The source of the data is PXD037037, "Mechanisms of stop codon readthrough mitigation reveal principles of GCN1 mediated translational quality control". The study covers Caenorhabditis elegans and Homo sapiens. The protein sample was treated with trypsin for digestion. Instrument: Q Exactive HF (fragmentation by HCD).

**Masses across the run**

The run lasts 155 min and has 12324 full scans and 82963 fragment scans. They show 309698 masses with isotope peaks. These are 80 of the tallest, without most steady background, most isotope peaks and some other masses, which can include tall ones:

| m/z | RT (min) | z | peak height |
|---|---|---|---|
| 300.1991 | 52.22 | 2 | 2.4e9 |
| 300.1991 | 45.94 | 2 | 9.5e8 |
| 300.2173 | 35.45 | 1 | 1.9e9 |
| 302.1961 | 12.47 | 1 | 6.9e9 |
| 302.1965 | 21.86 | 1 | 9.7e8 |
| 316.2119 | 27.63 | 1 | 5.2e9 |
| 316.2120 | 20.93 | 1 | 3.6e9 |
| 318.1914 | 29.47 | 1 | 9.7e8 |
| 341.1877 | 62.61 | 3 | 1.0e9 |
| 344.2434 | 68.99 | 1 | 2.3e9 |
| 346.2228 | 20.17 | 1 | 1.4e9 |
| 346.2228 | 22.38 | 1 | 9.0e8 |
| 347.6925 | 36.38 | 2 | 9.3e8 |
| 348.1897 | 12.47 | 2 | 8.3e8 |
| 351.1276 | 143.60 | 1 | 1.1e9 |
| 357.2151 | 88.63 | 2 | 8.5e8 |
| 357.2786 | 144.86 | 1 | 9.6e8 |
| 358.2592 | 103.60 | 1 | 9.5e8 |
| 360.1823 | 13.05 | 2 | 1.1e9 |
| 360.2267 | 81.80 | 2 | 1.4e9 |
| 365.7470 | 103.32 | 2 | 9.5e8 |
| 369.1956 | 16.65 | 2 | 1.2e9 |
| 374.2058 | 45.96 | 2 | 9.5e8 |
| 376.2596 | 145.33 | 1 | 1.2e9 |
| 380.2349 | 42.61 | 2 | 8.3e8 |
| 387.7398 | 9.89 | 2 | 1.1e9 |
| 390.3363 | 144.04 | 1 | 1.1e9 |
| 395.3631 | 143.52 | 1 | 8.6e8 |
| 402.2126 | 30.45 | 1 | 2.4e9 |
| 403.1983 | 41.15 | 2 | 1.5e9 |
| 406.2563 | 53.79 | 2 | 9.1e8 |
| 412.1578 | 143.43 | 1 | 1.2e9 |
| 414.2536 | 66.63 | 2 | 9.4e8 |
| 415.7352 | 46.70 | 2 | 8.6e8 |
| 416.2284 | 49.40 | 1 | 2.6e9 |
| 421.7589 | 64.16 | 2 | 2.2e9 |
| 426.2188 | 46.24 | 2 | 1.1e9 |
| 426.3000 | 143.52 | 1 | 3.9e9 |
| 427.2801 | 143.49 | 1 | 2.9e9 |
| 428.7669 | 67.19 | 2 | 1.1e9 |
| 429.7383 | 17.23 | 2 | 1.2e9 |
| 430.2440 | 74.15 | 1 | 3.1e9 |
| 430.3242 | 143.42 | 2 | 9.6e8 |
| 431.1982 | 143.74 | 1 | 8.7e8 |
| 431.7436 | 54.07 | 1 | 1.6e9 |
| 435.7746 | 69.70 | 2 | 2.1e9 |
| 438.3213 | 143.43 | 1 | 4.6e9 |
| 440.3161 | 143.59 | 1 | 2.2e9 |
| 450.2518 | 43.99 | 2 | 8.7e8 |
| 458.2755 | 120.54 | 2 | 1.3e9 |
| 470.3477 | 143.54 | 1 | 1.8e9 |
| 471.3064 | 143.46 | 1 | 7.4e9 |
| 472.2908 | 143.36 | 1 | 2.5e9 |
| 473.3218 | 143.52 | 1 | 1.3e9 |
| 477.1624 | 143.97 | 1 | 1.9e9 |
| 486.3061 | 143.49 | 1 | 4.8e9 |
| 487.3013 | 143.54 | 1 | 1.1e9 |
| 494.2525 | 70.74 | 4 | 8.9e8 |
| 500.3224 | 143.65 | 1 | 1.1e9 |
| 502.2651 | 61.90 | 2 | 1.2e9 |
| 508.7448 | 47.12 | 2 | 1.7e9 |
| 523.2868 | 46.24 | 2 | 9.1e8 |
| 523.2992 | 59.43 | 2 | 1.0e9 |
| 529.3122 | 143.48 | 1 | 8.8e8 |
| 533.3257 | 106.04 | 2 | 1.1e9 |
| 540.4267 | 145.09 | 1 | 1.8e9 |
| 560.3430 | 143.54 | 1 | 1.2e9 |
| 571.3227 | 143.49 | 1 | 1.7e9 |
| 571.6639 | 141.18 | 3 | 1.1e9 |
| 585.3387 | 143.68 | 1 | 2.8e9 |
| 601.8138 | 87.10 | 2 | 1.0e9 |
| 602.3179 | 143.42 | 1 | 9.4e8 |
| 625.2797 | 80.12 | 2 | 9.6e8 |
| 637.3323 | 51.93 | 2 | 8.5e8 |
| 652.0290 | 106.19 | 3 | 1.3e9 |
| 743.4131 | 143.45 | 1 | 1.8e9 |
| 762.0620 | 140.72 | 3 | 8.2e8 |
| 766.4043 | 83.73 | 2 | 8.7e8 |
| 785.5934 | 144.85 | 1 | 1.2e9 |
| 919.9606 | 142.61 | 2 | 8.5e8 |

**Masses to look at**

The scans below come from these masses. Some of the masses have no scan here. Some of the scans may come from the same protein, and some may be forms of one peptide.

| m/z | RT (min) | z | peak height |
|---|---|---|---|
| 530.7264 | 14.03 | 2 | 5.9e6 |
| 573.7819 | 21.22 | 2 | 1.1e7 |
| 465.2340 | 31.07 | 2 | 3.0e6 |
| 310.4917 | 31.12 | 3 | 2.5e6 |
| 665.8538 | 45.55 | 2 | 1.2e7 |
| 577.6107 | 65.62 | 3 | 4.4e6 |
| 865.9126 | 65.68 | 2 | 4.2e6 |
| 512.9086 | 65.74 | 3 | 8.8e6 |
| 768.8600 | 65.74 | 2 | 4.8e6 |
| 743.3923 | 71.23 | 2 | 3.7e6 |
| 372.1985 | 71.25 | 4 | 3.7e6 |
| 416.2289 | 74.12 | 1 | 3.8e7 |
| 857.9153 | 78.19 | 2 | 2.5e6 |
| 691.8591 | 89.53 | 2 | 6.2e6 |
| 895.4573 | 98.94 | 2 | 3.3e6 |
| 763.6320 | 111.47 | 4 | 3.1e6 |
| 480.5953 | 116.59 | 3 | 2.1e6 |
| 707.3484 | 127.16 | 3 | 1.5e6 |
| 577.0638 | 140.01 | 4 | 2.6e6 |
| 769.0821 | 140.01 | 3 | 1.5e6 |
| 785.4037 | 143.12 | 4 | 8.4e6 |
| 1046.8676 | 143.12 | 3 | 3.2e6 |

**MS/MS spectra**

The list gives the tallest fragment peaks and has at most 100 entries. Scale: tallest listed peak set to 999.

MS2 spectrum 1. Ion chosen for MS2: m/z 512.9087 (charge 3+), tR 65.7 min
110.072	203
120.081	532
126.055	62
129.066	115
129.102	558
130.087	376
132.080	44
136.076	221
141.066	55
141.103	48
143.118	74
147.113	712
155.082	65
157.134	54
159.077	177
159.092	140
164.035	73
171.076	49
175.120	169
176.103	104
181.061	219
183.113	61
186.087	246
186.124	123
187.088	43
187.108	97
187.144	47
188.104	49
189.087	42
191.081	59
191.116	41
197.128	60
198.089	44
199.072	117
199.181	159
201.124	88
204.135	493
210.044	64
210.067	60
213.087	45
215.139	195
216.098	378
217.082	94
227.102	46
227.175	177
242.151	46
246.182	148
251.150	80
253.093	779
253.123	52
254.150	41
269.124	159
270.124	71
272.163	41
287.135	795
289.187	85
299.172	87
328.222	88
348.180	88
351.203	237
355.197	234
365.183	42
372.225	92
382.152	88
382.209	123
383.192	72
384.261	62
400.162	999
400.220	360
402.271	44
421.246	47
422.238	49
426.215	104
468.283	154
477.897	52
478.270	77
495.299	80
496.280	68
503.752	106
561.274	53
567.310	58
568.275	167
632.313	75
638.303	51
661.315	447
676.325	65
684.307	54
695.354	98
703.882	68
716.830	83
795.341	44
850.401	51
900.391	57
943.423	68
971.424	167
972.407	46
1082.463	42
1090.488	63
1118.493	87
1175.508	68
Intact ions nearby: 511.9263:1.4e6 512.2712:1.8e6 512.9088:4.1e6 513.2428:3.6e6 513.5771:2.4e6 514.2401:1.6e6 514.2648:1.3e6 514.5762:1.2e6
Putative IDs: {"SQWERPDESAFGK": "secure, 99%"}
Ions assigned: immonium F at 120.08, y1-H2O at 129.10, y1-NH3 at 130.09, y1 at 147.11, immonium W at 159.09, y3++ at 176.10, y2-H2O at 186.12, y2-NH3 at 187.11, a2 at 188.10, b2-H2O at 198.09, b2-NH3 at 199.07, y2 at 204.14, b2 at 216.10, y3 at 351.20, y4 at 422.24, y9++ at 503.75, y10++ at 568.28, y11++ at 661.32, y12-NH3++ at 716.83, y8 at 850.40

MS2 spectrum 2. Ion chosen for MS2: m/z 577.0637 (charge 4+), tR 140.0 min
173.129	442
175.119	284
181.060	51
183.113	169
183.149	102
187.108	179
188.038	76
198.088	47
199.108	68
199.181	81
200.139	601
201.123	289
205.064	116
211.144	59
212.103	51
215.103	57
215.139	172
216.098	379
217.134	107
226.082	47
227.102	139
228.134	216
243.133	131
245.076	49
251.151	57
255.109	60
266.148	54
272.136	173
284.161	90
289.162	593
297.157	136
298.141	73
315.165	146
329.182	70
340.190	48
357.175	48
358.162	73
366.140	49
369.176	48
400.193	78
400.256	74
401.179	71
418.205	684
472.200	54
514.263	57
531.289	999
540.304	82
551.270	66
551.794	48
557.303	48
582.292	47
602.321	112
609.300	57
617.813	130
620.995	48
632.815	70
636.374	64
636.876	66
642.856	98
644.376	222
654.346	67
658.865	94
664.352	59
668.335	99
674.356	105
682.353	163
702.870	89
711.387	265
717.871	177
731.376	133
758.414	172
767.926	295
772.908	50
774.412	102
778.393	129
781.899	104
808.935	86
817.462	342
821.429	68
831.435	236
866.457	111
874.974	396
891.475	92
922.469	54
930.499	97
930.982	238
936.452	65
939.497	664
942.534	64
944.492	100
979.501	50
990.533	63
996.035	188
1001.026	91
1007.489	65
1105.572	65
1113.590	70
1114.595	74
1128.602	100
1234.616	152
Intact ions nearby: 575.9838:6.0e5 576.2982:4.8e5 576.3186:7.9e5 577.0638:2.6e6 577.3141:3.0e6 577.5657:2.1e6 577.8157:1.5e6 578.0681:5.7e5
Putative IDs: {"VTNIEDVIHRGEALNILENR": "secure, 99%"}
Ions assigned: a2 at 173.13, y1 at 175.12, b2-H2O at 183.11, internal DV-CO at 187.11, internal TN-H2O at 198.09, internal NI-CO at 200.14, b2 at 201.12, internal DV at 215.10, internal IE-CO at 215.14, internal TN at 216.10, internal NI at 228.13, internal IE at 243.13, internal ED at 245.08, internal IH at 251.15, y4++ at 266.15, y2-NH3 at 272.14, y2 at 289.16, b3-H2O at 297.16, b3-NH3 at 298.14, b3 at 315.17, internal TNI at 329.18, internal NIE at 357.18, internal IED at 358.16, y3-H2O at 400.19, y3-NH3 at 401.18, y3 at 418.21, internal NIED at 472.20, y4-NH3 at 514.26, y4 at 531.29, y11++ at 642.86, y5 at 644.38, b12++ at 682.35, y12-NH3++ at 702.87, y12++ at 711.39, b13++ at 717.87, y6 at 758.41, y13++ at 767.93, b14++ at 774.41, y14++ at 817.46, b15++ at 831.44, b8-H2O at 866.46, y15++ at 874.97, y16-H2O++ at 930.50, y16-NH3++ at 930.98, y16++ at 939.50, y8 at 942.53, y17++ at 996.04, y10 at 1128.60

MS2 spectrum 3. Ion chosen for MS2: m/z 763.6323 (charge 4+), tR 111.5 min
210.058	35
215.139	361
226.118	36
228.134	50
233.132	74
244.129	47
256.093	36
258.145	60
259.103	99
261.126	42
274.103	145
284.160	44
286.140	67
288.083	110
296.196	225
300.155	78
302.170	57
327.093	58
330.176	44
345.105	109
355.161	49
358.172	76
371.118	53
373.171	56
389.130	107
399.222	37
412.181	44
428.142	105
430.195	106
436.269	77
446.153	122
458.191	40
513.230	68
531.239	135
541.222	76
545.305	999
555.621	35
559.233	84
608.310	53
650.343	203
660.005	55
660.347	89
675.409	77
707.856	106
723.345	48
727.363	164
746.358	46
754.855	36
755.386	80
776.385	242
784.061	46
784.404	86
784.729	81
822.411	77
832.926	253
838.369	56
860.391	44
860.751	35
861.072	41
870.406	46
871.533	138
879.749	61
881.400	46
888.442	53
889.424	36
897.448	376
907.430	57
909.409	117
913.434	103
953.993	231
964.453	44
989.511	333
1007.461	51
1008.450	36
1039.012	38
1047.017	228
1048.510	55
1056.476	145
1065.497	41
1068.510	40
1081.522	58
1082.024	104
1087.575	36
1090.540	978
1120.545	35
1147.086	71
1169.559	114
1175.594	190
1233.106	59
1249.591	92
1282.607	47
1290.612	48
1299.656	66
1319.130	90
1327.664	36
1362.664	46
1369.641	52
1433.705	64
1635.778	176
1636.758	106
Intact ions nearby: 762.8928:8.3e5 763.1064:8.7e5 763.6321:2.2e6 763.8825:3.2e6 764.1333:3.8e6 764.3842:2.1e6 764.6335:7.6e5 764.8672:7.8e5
Putative IDs: {"ITVTGDDGISDAIELHDQQLNRDPATTR": "secure, 99%"}
Ions assigned: b2 at 215.14, internal LN at 228.13, internal TGD-H2O at 256.09, internal VTG at 258.15, internal TGD at 274.10, internal TVT-H2O at 284.16, internal DGI at 286.14, internal GDD at 288.08, b3-H2O at 296.20, internal DAI at 300.16, internal TVT at 302.17, internal GDDG at 345.11, internal VTGD at 373.17, internal TGDD at 389.13, y5 at 545.31, y14+++ at 555.62, y11++ at 650.34, y17+++ at 660.01, y12++ at 707.86, y19+++ at 727.36, y13++ at 776.39, y21+++ at 784.06, y22+++ at 822.41, y14++ at 832.93, y23+++ at 860.75, y24+++ at 879.75, y15-H2O++ at 888.44, y15++ at 897.45, y25+++ at 913.43, y16++ at 953.99, y17++ at 989.51, y18++ at 1047.02, b11-H2O at 1056.48, y19-NH3++ at 1082.02, y19++ at 1090.54, y20++ at 1147.09, y21++ at 1175.59, y22++ at 1233.11, y23++ at 1290.61, y24++ at 1319.13

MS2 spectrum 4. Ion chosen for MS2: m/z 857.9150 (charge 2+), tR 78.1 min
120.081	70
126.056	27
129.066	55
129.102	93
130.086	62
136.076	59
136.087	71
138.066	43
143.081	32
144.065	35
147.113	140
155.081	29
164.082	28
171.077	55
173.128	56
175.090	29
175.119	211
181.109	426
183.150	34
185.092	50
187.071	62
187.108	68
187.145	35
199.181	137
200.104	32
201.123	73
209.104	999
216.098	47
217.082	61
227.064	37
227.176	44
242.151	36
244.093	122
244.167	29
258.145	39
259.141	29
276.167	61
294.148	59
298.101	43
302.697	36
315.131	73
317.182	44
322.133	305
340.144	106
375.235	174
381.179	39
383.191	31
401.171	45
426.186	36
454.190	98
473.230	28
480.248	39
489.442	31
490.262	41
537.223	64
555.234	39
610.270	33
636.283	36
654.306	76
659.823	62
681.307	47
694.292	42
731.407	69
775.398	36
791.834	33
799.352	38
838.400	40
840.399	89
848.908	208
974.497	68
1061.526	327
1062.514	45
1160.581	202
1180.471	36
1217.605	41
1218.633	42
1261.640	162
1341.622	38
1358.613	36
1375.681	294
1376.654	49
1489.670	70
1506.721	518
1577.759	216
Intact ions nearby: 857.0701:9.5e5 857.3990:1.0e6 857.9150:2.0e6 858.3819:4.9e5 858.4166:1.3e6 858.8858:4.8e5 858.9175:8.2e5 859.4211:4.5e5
Putative IDs: {"HAMNTVSNELQDVTR": "secure, 99%"}
Ions assigned: internal TV-CO at 173.13, y1 at 175.12, a2 at 181.11, internal VS at 187.11, internal TV at 201.12, b2 at 209.10, internal NT at 216.10, internal LQ at 242.15, internal NE at 244.09, y2-NH3 at 259.14, y2 at 276.17, b3-H2O at 322.13, b3 at 340.14, y3 at 375.24, b4 at 454.19, y4 at 490.26, b5-H2O at 537.22, b5 at 555.23, b6 at 654.31, y6 at 731.41, precursor-H2O++ at 848.91, y8 at 974.50, y9 at 1061.53, y10 at 1160.58, y11 at 1261.64, y12 at 1375.68, y13 at 1506.72, y14 at 1577.76

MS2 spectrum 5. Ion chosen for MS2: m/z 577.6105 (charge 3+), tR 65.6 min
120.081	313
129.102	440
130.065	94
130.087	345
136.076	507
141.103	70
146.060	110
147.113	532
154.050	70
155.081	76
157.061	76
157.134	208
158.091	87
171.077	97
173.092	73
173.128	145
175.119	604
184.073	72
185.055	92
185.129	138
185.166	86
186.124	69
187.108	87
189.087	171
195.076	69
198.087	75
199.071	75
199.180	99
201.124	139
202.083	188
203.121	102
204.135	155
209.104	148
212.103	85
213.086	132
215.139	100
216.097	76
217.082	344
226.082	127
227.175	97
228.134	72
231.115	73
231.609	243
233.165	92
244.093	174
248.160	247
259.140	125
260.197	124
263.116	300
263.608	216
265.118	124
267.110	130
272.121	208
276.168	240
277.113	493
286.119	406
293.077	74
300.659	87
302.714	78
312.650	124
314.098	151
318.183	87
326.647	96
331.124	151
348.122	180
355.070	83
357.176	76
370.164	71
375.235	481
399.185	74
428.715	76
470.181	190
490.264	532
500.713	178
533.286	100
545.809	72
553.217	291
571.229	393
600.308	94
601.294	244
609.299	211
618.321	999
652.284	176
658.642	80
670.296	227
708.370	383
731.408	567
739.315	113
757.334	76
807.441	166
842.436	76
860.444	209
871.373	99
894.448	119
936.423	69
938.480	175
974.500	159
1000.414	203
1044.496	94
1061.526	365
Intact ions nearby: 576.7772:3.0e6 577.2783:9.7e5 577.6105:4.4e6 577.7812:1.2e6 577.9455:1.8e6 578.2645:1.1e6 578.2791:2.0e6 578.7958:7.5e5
Relative to scan 4, the neutral mass is about 15.99 Da heavier. The peaks in common include that scan's b2, y1, y2, y3, y4, y6, y8 and y9. Moved by the same mass: scan 4's b4 to 470.18, b5 to 571.23, b6 to 670.30.
Putative IDs: {"HAM[Oxidation]NTVSNELQDVTR": "secure, 99%"}
Ions assigned: y1-NH3 at 158.09, internal TV-CO at 173.13, y1 at 175.12, internal SN-H2O at 184.07, internal VS at 187.11, internal NT-H2O at 198.09, internal TV at 201.12, internal SN at 202.08, b2 at 209.10, internal NT at 216.10, internal NE-H2O at 226.08, internal NE at 244.09, y2-NH3 at 259.14, y2 at 276.17, b5-H2O++ at 277.11, b5++ at 286.12, y5-H2O++ at 300.66, b6-H2O++ at 326.65, internal SNE at 331.12, internal NEL at 357.18, b7-H2O++ at 370.16, y3 at 375.24, b4 at 470.18, y4 at 490.26, b9++ at 500.71, b5-H2O at 553.22, b5 at 571.23, y5-H2O at 600.31, y5-NH3 at 601.29, y5 at 618.32, b6-H2O at 652.28, b6 at 670.30, y6 at 731.41, b7-H2O at 739.32, b7 at 757.33, y7-H2O at 842.44, y7 at 860.44, b8 at 871.37, b9-CH4SO at 936.42, y8 at 974.50, b9 at 1000.41, y9-NH3 at 1044.50, y9 at 1061.53

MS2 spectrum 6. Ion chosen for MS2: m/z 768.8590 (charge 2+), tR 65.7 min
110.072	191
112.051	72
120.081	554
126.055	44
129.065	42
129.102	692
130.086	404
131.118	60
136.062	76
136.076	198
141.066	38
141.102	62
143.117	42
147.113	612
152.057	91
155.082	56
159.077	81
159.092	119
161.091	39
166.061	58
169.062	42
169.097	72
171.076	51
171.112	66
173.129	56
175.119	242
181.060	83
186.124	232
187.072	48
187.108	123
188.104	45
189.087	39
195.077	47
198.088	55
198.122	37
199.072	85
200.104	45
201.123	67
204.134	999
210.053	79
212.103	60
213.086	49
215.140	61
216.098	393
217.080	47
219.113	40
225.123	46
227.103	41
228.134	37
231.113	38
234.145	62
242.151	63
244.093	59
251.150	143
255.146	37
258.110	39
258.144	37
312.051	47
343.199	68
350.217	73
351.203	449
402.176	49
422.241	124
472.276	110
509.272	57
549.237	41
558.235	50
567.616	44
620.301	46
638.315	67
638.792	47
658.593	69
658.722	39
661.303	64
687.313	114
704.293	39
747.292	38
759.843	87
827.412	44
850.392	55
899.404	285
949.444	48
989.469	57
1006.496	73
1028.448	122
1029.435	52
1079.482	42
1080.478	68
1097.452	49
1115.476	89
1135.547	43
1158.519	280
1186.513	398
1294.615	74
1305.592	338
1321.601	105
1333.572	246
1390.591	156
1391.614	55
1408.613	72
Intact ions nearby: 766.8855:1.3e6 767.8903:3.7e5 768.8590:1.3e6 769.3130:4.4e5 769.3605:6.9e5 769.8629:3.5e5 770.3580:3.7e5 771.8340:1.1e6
The same neutral mass as scan 1, in a different charge state and at about the same time. Recurring here: scan 1's b2, y1, y2, y3, y4, y8 and y11++.
Putative IDs: {"SQWERPDESAFGK": "secure, 99%"}
Ions assigned: immonium F at 120.08, y1-H2O at 129.10, y1-NH3 at 130.09, internal SA-H2O at 141.07, y1 at 147.11, internal SA at 159.08, immonium W at 159.09, y2-H2O at 186.12, y2-NH3 at 187.11, a2 at 188.10, b2-H2O at 198.09, b2-NH3 at 199.07, y2 at 204.13, internal PD at 213.09, b2 at 216.10, internal AF at 219.11, y3 at 351.20, b3 at 402.18, y4 at 422.24, y5 at 509.27, b9-H2O++ at 549.24, b9++ at 558.24, y6-H2O at 620.30, y6 at 638.32, y11++ at 661.30, b5 at 687.31, precursor-H2O++ at 759.84, y8 at 850.39, b7 at 899.40, y9-NH3 at 989.47, y9 at 1006.50, b8 at 1028.45, b9-H2O at 1097.45, b9 at 1115.48, y10 at 1135.55, a10 at 1158.52, b10 at 1186.51, a11 at 1305.59, y11 at 1321.60, b11 at 1333.57, b12 at 1390.59

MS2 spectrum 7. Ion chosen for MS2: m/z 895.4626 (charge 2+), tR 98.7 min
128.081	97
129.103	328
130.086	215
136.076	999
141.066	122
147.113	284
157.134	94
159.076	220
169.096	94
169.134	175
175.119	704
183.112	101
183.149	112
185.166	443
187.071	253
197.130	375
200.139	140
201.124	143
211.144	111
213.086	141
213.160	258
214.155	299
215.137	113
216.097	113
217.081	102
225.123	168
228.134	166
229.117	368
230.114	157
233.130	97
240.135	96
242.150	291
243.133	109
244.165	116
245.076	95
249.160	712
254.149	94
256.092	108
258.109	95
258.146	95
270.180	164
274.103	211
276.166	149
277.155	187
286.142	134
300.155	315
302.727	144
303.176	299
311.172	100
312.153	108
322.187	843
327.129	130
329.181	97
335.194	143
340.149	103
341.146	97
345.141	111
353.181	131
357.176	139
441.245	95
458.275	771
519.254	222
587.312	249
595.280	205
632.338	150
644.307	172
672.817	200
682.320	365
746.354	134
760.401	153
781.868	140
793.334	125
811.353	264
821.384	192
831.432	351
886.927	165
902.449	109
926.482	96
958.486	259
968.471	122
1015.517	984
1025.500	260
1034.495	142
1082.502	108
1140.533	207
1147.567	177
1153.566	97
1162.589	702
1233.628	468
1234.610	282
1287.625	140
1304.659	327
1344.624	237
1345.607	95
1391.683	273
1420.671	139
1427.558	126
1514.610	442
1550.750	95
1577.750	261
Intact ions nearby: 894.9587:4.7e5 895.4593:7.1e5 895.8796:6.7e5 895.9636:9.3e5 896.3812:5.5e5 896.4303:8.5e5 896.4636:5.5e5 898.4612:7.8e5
Putative IDs: {"LVGESAAFGGTNVEPSVR": "secure, 99%"}
Ions assigned: y1 at 175.12, a2 at 185.17, b2 at 213.16, internal GGT at 216.10, internal SAA at 230.11, internal GES-H2O at 256.09, b3 at 270.18, internal GES at 274.10, internal VGE at 286.14, internal GESA at 345.14, y4-NH3 at 441.25, y4 at 458.28, y5 at 587.31, precursor-NH3++ at 886.93, y9 at 958.49, y10 at 1015.52, y11 at 1162.59, y12 at 1233.63, y13-NH3 at 1287.63, y13 at 1304.66, y14 at 1391.68, y16 at 1577.75

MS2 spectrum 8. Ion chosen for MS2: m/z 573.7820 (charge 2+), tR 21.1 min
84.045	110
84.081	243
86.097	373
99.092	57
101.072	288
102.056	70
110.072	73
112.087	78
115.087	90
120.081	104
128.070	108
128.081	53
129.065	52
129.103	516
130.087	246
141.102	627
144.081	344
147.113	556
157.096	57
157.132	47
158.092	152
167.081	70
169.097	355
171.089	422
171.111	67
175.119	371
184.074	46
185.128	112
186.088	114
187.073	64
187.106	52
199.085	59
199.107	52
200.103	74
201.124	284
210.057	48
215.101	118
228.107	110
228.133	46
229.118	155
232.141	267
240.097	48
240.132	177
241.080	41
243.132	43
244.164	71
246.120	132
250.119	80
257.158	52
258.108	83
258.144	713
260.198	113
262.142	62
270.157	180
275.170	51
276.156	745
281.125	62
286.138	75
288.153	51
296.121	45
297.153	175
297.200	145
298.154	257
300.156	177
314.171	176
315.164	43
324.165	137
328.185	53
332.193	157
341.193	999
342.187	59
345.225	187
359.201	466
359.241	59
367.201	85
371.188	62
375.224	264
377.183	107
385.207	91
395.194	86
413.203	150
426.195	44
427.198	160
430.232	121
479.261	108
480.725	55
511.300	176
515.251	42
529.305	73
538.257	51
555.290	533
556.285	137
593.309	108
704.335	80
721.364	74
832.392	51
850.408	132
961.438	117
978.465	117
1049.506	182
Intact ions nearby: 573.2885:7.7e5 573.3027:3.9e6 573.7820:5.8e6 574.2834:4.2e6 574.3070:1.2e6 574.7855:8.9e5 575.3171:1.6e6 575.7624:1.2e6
Putative IDs: {"PAQEQNFGQK": "secure, 99%"}
Ions assigned: immonium E-H2O at 84.05, immonium K-NH3 at 84.08, immonium Q at 101.07, immonium E at 102.06, immonium F at 120.08, y1-H2O at 129.10, y1-NH3 at 130.09, a2 at 141.10, y1 at 147.11, b2 at 169.10, y2-NH3 at 258.14, y2 at 275.17, b3 at 297.15, y3-NH3 at 315.16, y3 at 332.19, b4 at 426.20, y4 at 479.26, y8-H2O++ at 480.73, y5 at 593.31, y6-NH3 at 704.34, y6 at 721.36, y7-H2O at 832.39, y7 at 850.41, y8-NH3 at 961.44, y8 at 978.47, y9 at 1049.51

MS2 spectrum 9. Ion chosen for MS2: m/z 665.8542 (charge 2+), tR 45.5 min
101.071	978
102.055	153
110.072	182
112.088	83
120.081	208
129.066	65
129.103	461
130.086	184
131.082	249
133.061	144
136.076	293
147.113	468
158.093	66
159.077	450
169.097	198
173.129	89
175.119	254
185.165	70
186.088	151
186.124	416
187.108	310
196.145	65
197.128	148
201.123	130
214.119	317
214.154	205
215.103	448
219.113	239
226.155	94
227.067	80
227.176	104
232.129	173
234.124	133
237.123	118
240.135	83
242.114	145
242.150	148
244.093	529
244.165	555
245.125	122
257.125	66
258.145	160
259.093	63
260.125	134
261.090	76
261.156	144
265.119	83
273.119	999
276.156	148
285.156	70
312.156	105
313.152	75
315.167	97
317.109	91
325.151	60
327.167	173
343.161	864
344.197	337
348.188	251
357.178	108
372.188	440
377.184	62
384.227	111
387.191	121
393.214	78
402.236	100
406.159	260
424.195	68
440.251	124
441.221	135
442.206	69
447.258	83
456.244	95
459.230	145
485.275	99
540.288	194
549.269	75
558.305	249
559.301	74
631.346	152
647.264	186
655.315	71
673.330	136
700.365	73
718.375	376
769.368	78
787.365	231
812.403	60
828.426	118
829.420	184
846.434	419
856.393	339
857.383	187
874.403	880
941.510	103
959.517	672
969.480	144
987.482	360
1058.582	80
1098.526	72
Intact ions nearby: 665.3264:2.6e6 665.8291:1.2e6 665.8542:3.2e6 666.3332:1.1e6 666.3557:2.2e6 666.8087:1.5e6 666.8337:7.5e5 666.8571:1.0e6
Putative IDs: {"SANVLQSTQGTPK": "secure, 99%"}
Ions assigned: immonium Q at 101.07, y1-H2O at 129.10, y1-NH3 at 130.09, a2 at 131.08, y1 at 147.11, b2 at 159.08, y2-H2O at 226.16, y2 at 244.17, a3 at 245.13, b3 at 273.12, internal ANV at 285.16, b4 at 372.19, y4-H2O at 384.23, y4 at 402.24, b5 at 485.28, y6 at 631.35, b7 at 700.37, y7 at 718.38, y8-H2O at 828.43, y8 at 846.43, y9-H2O at 941.51, y9 at 959.52, y10 at 1058.58

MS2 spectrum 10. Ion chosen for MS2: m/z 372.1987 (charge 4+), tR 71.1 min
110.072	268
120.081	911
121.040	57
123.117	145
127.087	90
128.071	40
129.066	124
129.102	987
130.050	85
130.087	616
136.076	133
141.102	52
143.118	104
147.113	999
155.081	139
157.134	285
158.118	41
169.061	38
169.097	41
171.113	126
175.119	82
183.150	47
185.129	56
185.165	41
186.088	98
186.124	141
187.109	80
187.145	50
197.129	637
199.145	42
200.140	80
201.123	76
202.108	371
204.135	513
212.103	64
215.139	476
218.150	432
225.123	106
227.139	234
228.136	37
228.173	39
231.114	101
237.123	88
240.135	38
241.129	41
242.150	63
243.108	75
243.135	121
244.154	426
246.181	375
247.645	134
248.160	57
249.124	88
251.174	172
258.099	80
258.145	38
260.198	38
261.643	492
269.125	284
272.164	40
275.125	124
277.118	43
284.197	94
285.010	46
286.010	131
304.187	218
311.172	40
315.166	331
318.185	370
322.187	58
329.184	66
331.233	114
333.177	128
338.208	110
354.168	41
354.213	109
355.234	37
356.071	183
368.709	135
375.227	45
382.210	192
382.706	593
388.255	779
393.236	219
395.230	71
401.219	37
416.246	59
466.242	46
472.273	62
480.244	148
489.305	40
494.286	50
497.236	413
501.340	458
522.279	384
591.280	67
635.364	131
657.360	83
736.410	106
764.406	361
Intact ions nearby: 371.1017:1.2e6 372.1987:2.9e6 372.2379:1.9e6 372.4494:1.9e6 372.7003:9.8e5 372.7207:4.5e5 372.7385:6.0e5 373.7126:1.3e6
Putative IDs: {"RVHELEIEFEGK": "secure, 99%"}
Ions assigned: immonium H at 110.07, b2-NH3++ at 120.08, y1-H2O at 129.10, y1-NH3 at 130.09, y1 at 147.11, y2-H2O at 186.12, y2-NH3 at 187.11, y2 at 204.14, b4++ at 261.64, y3-H2O at 315.17, b5++ at 318.19, y3 at 333.18, b3-H2O at 375.23, b6++ at 382.71, b3 at 393.24, y4 at 480.24, a4 at 494.29, b4 at 522.28, y5-H2O at 591.28, b5 at 635.36, a6 at 736.41, b6 at 764.41

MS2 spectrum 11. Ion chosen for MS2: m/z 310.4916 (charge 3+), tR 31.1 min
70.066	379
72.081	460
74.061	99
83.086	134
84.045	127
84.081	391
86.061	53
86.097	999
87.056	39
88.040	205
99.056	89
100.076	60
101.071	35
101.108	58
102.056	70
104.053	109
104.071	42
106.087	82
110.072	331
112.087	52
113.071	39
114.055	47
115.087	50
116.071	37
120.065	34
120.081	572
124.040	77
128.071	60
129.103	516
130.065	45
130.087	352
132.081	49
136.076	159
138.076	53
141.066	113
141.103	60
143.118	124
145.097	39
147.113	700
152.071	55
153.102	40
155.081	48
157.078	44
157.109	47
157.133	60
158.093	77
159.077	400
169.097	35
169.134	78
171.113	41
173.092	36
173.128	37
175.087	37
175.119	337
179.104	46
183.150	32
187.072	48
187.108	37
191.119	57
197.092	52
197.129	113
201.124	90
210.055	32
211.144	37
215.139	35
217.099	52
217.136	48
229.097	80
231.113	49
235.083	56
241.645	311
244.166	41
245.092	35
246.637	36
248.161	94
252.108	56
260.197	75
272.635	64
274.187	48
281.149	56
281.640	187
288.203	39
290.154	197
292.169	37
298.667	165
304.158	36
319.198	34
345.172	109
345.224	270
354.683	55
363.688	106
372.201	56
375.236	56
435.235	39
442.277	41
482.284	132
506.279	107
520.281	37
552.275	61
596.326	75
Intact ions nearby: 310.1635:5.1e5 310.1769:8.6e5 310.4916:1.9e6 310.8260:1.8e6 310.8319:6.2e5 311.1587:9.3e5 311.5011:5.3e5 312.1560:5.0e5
Putative IDs: {"DAFNHGIR": "secure, 99%"}
Ions assigned: immonium L/I at 86.10, immonium N at 87.06, a1 at 88.04, immonium H at 110.07, immonium R-NH3 at 112.09, immonium F at 120.08, y1-H2O at 157.11, y1-NH3 at 158.09, a2 at 159.08, y1 at 175.12, b2 at 187.07, y4++ at 241.65, y2 at 288.20, y5-NH3++ at 290.15, y5++ at 298.67, y3 at 345.22, y6-NH3++ at 363.69, y6++ at 372.20, y4 at 482.28, y5 at 596.33

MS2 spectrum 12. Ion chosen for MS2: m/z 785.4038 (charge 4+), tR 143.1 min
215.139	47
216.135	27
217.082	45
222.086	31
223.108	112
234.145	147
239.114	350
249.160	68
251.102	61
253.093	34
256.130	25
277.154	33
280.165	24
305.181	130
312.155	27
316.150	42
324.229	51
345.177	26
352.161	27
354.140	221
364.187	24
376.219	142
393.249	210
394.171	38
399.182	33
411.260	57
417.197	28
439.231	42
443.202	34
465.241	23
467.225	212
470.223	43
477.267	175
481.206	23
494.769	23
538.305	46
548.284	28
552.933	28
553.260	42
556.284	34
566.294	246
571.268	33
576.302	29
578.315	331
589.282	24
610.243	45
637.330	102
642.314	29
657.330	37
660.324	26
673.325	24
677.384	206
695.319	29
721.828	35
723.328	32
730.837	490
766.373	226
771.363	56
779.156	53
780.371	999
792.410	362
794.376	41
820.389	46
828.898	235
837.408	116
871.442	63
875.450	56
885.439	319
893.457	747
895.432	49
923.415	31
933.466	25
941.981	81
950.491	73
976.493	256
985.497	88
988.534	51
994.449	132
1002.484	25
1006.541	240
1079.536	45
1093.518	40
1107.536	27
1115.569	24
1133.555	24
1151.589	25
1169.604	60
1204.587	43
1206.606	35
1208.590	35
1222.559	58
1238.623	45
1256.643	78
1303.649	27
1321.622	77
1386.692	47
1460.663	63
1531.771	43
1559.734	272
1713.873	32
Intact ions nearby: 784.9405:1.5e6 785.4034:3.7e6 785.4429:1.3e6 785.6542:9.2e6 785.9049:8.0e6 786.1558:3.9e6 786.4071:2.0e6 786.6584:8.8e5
Putative IDs: {"THDLVAEAIEEHDVPILSYLTDVTTAASK": "secure, 99%"}
Ions assigned: internal LT at 215.14, y2-H2O at 216.14, internal TD at 217.08, internal SY-CO at 223.11, y2 at 234.15, b2 at 239.11, internal YL-CO at 249.16, internal SY at 251.10, internal HD at 253.09, internal YL at 277.15, y3 at 305.18, internal DVP at 312.16, internal TDV at 316.15, internal PIL at 324.23, internal TTAA at 345.18, internal HDV at 352.16, b3 at 354.14, internal LSY at 364.19, y4 at 376.22, internal PILS at 411.26, internal TDVT at 417.20, a4 at 439.23, b4 at 467.23, y5 at 477.27, internal EHDV at 481.21, y10-H2O++ at 494.77, b5-H2O at 548.28, b15+++ at 552.93, b5 at 566.29, y11-H2O++ at 576.30, y6 at 578.32, b6 at 637.33, b18+++ at 657.33, b12++ at 673.33, y7 at 677.38, b13-H2O++ at 721.83, b13++ at 730.84, b7 at 766.37, b14-H2O++ at 771.36, b14++ at 780.37, y8 at 792.41, b15++ at 828.90, b8 at 837.41, y9-H2O at 875.45, b16++ at 885.44, y9 at 893.46, b17++ at 941.98, b9 at 950.49, b18-H2O++ at 976.49, b18++ at 985.50, y10-H2O at 988.53, y10 at 1006.54, b10 at 1079.54, y21++ at 1151.59, y11 at 1169.60, b11 at 1208.59, y12-H2O at 1238.62, y12 at 1256.64, b13 at 1460.66, b14 at 1559.73

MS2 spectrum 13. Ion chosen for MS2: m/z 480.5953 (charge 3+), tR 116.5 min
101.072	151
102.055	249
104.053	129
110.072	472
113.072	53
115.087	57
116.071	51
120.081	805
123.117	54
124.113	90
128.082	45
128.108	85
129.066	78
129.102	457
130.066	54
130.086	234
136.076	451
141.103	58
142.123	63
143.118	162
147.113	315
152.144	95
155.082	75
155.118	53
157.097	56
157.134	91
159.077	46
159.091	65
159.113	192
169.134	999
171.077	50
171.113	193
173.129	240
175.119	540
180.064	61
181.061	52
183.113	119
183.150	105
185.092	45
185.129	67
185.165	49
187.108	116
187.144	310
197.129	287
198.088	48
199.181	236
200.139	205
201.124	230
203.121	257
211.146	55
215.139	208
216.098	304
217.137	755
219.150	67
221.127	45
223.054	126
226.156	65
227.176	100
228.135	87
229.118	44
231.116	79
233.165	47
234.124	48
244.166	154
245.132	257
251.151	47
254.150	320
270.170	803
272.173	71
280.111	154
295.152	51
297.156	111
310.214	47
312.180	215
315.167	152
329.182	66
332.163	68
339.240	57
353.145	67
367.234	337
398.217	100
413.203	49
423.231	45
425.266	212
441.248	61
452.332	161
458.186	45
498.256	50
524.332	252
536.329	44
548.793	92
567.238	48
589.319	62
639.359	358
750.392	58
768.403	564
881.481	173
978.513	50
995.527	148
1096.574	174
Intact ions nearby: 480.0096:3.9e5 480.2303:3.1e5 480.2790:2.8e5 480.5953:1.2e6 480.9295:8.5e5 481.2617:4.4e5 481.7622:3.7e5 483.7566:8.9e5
Putative IDs: {"IMVTNIEDVIHR": "secure, 99%"}
Ions assigned: immonium E at 102.06, immonium M at 104.05, immonium H at 110.07, y1 at 175.12, a2 at 217.14, b2 at 245.13, y2-NH3 at 295.15, internal VTN-H2O at 297.16, y2 at 312.18, internal VTN at 315.17, internal TNI at 329.18, internal MVT at 332.16, y3 at 425.27, y7++ at 441.25, y4 at 524.33, y9++ at 548.79, y10-H2O++ at 589.32, y5 at 639.36, y6-H2O at 750.39, y6 at 768.40, y7 at 881.48, y8-NH3 at 978.51, y8 at 995.53, y9 at 1096.57

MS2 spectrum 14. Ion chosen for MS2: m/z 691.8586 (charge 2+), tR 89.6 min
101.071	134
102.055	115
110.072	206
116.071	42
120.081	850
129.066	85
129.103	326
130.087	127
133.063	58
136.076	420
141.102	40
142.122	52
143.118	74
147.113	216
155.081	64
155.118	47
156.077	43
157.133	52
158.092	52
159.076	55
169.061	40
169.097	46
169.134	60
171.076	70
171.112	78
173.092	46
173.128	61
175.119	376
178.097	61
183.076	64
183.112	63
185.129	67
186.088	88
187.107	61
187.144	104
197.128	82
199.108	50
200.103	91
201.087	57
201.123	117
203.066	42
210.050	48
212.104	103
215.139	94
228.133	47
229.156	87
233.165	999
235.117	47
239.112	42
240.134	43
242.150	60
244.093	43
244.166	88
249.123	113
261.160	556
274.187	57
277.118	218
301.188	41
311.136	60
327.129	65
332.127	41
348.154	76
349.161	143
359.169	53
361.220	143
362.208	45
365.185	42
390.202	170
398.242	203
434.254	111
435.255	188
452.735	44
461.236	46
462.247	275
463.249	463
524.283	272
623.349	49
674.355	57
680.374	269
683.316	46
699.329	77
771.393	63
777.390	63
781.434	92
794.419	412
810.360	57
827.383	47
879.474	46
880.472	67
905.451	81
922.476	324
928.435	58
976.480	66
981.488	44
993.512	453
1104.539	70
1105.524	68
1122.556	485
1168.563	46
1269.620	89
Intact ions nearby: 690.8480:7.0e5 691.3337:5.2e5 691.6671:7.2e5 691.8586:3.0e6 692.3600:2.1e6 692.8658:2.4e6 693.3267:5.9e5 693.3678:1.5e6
Putative IDs: {"LFEAQNGVYSVR": "secure, 99%"}
Ions assigned: immonium Q at 101.07, immonium E at 102.06, immonium F at 120.08, immonium Y at 136.08, y1-NH3 at 158.09, internal SV-H2O at 169.10, internal EA-CO at 173.09, y1 at 175.12, internal EA-H2O at 183.08, internal SV at 187.11, internal AQ at 200.10, internal EA at 201.09, a2 at 233.17, internal FE-CO at 249.12, b2 at 261.16, y2 at 274.19, internal FE at 277.12, internal FEA at 348.15, y3 at 361.22, a3 at 362.21, b3 at 390.20, y8-H2O++ at 452.74, b4 at 461.24, y4 at 524.28, y5 at 623.35, y6 at 680.37, y7-NH3 at 777.39, y7 at 794.42, y8-NH3 at 905.45, y8 at 922.48, y9-NH3 at 976.48, y9 at 993.51, y10-H2O at 1104.54, y10-NH3 at 1105.52, y10 at 1122.56, y11 at 1269.62

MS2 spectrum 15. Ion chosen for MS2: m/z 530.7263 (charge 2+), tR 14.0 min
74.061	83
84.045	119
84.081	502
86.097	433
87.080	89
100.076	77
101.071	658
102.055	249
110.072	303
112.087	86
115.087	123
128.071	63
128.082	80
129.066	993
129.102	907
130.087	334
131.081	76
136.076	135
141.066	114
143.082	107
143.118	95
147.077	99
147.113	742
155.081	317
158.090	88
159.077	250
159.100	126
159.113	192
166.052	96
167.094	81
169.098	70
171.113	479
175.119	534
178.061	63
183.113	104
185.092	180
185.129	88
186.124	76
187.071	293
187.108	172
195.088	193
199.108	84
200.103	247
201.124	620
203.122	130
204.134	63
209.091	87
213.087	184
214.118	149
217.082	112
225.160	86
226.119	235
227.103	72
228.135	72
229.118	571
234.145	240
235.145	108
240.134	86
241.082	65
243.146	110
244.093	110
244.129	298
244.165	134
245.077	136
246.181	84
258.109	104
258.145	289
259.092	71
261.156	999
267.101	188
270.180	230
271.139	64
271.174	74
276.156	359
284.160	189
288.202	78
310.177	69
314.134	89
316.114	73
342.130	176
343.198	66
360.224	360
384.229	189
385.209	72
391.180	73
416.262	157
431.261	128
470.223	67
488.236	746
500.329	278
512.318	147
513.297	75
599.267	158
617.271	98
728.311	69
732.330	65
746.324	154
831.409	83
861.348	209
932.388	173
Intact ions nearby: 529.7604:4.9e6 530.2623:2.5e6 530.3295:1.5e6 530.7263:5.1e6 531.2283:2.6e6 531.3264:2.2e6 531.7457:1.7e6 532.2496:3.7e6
Putative IDs: {"GAADEEPDEK": "secure, 99%"}
Ions assigned: immonium E-H2O at 84.05, immonium K-NH3 at 84.08, a2 at 101.07, immonium E at 102.06, b2 at 129.07, y1-H2O at 129.10, y1-NH3 at 130.09, y1 at 147.11, b3 at 200.10, internal AAD at 258.11, y2-H2O at 258.15, y2 at 276.16, internal ADE at 316.11, internal EPD at 342.13, y3 at 391.18, y4-H2O at 470.22, y4 at 488.24, y5-H2O at 599.27, y6-H2O at 728.31, y6 at 746.32, y7 at 861.35, y8 at 932.39

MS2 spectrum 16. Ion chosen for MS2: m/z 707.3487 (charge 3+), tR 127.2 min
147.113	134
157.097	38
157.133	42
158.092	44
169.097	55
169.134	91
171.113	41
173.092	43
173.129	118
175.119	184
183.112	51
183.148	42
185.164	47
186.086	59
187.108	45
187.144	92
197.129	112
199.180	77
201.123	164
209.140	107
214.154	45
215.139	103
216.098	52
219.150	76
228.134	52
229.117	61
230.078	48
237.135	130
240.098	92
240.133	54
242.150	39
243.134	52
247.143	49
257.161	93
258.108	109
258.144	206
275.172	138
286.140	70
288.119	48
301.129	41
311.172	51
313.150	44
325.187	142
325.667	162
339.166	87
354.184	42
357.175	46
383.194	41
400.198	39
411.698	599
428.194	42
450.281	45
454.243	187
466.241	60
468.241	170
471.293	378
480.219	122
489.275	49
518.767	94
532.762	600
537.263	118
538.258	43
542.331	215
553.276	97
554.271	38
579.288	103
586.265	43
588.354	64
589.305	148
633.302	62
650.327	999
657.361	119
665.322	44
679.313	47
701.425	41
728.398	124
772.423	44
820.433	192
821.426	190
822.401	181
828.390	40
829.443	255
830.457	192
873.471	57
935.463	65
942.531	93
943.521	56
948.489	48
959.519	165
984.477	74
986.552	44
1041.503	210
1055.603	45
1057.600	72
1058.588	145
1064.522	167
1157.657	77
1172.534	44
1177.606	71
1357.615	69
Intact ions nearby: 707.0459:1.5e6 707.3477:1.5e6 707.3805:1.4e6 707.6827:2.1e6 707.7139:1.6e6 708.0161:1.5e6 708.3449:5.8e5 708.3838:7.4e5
Putative IDs: {"DNIHVEIYGMQGIPSGAYR": "secure, 99%"}
Ions assigned: y1-NH3 at 158.09, y1 at 175.12, internal SGA at 216.10, b2 at 230.08, internal PSGA at 313.15, y6++ at 325.67, y4 at 466.24, b4 at 480.22, y5 at 553.28, b5 at 579.29, y6-NH3 at 633.30, y6 at 650.33, b12++ at 679.31, y8 at 820.43, b7 at 821.43, y9 at 948.49, b8 at 984.48, b9 at 1041.50, b10 at 1172.53, b12 at 1357.62
Further peaks fit a co-eluting peptide: HVYHLGDIELLTADAPVQK (3+), giving y1 at 147.11, b2 at 237.14, y2 at 275.17, b3 at 400.20, y4 at 471.29, y5 at 542.33, y6 at 657.36, y7 at 728.40, y8 at 829.44, y9 at 942.53, b9 at 1064.52, b10 at 1177.61

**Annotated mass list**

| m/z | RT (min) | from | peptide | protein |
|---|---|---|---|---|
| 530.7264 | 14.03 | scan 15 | GAADEEPDEK | znf-207 |
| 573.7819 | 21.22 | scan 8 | PAQEQNFGQK | ER membrane protein complex subunit 10 (Q9XWP1) |
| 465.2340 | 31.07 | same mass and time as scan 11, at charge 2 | DAFNHGIR | dhhc-4 |
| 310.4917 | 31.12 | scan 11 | DAFNHGIR | dhhc-4 |
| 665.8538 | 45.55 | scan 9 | SANVLQSTQGTPK | ER membrane protein complex subunit 10 (Q9XWP1) |
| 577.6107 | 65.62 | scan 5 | HAM[Oxidation]NTVSNELQDVTR | sec-22 |
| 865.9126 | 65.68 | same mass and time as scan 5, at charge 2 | HAM[Oxidation]NTVSNELQDVTR | sec-22 |
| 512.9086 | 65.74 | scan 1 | SQWERPDESAFGK | pinn-1 |
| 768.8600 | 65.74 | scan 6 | SQWERPDESAFGK | pinn-1 |
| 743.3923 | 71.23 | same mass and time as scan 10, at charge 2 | RVHELEIEFEGK | nap-1 |
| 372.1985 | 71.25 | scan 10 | RVHELEIEFEGK | nap-1 |
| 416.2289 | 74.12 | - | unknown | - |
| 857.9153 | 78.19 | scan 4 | HAMNTVSNELQDVTR | sec-22 |
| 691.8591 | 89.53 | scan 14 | LFEAQNGVYSVR | ER membrane protein complex subunit 10 (Q9XWP1) |
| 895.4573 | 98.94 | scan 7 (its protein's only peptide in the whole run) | LVGESAAFGGTNVEPSVR | dys-1 (rests on one peptide) |
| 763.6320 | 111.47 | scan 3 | ITVTGDDGISDAIELHDQQLNRDPATTR | nadk-2 |
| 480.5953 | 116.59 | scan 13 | IMVTNIEDVIHR | sec-22 |
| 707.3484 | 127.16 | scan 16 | DNIHVEIYGMQGIPSGAYR | znf-207 |
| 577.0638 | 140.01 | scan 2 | VTNIEDVIHRGEALNILENR | sec-22 |
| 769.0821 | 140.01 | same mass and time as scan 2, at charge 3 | VTNIEDVIHRGEALNILENR | sec-22 |
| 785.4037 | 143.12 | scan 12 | THDLVAEAIEEHDVPILSYLTDVTTAASK | nap-1 |
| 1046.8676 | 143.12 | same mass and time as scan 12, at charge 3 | THDLVAEAIEEHDVPILSYLTDVTTAASK | nap-1 |

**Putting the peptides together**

- Scans 2, 4, 5 and 13: 3 peptides of Vesicle-trafficking protein SEC22b (sec-22, Q94241). These scans cover residues 132-168 of its 214 residues.
- Scans 8, 9 and 14: 3 peptides of ER membrane protein complex subunit 10 (CELE_Y43F8C.7, Q9XWP1). These scans cover residues 58-79 and 151-163 of its 236 residues.
- Scans 10 and 12: 2 peptides of Nucleosome assembly protein 1-like 1 (nap-1, Q19007). These scans cover residues 50-61 and 123-151 of its 316 residues.
- Scans 15 and 16: 2 peptides of BED-type domain-containing protein (znf-207, Q9U3S8). These scans cover residues 73-101 of its 341 residues.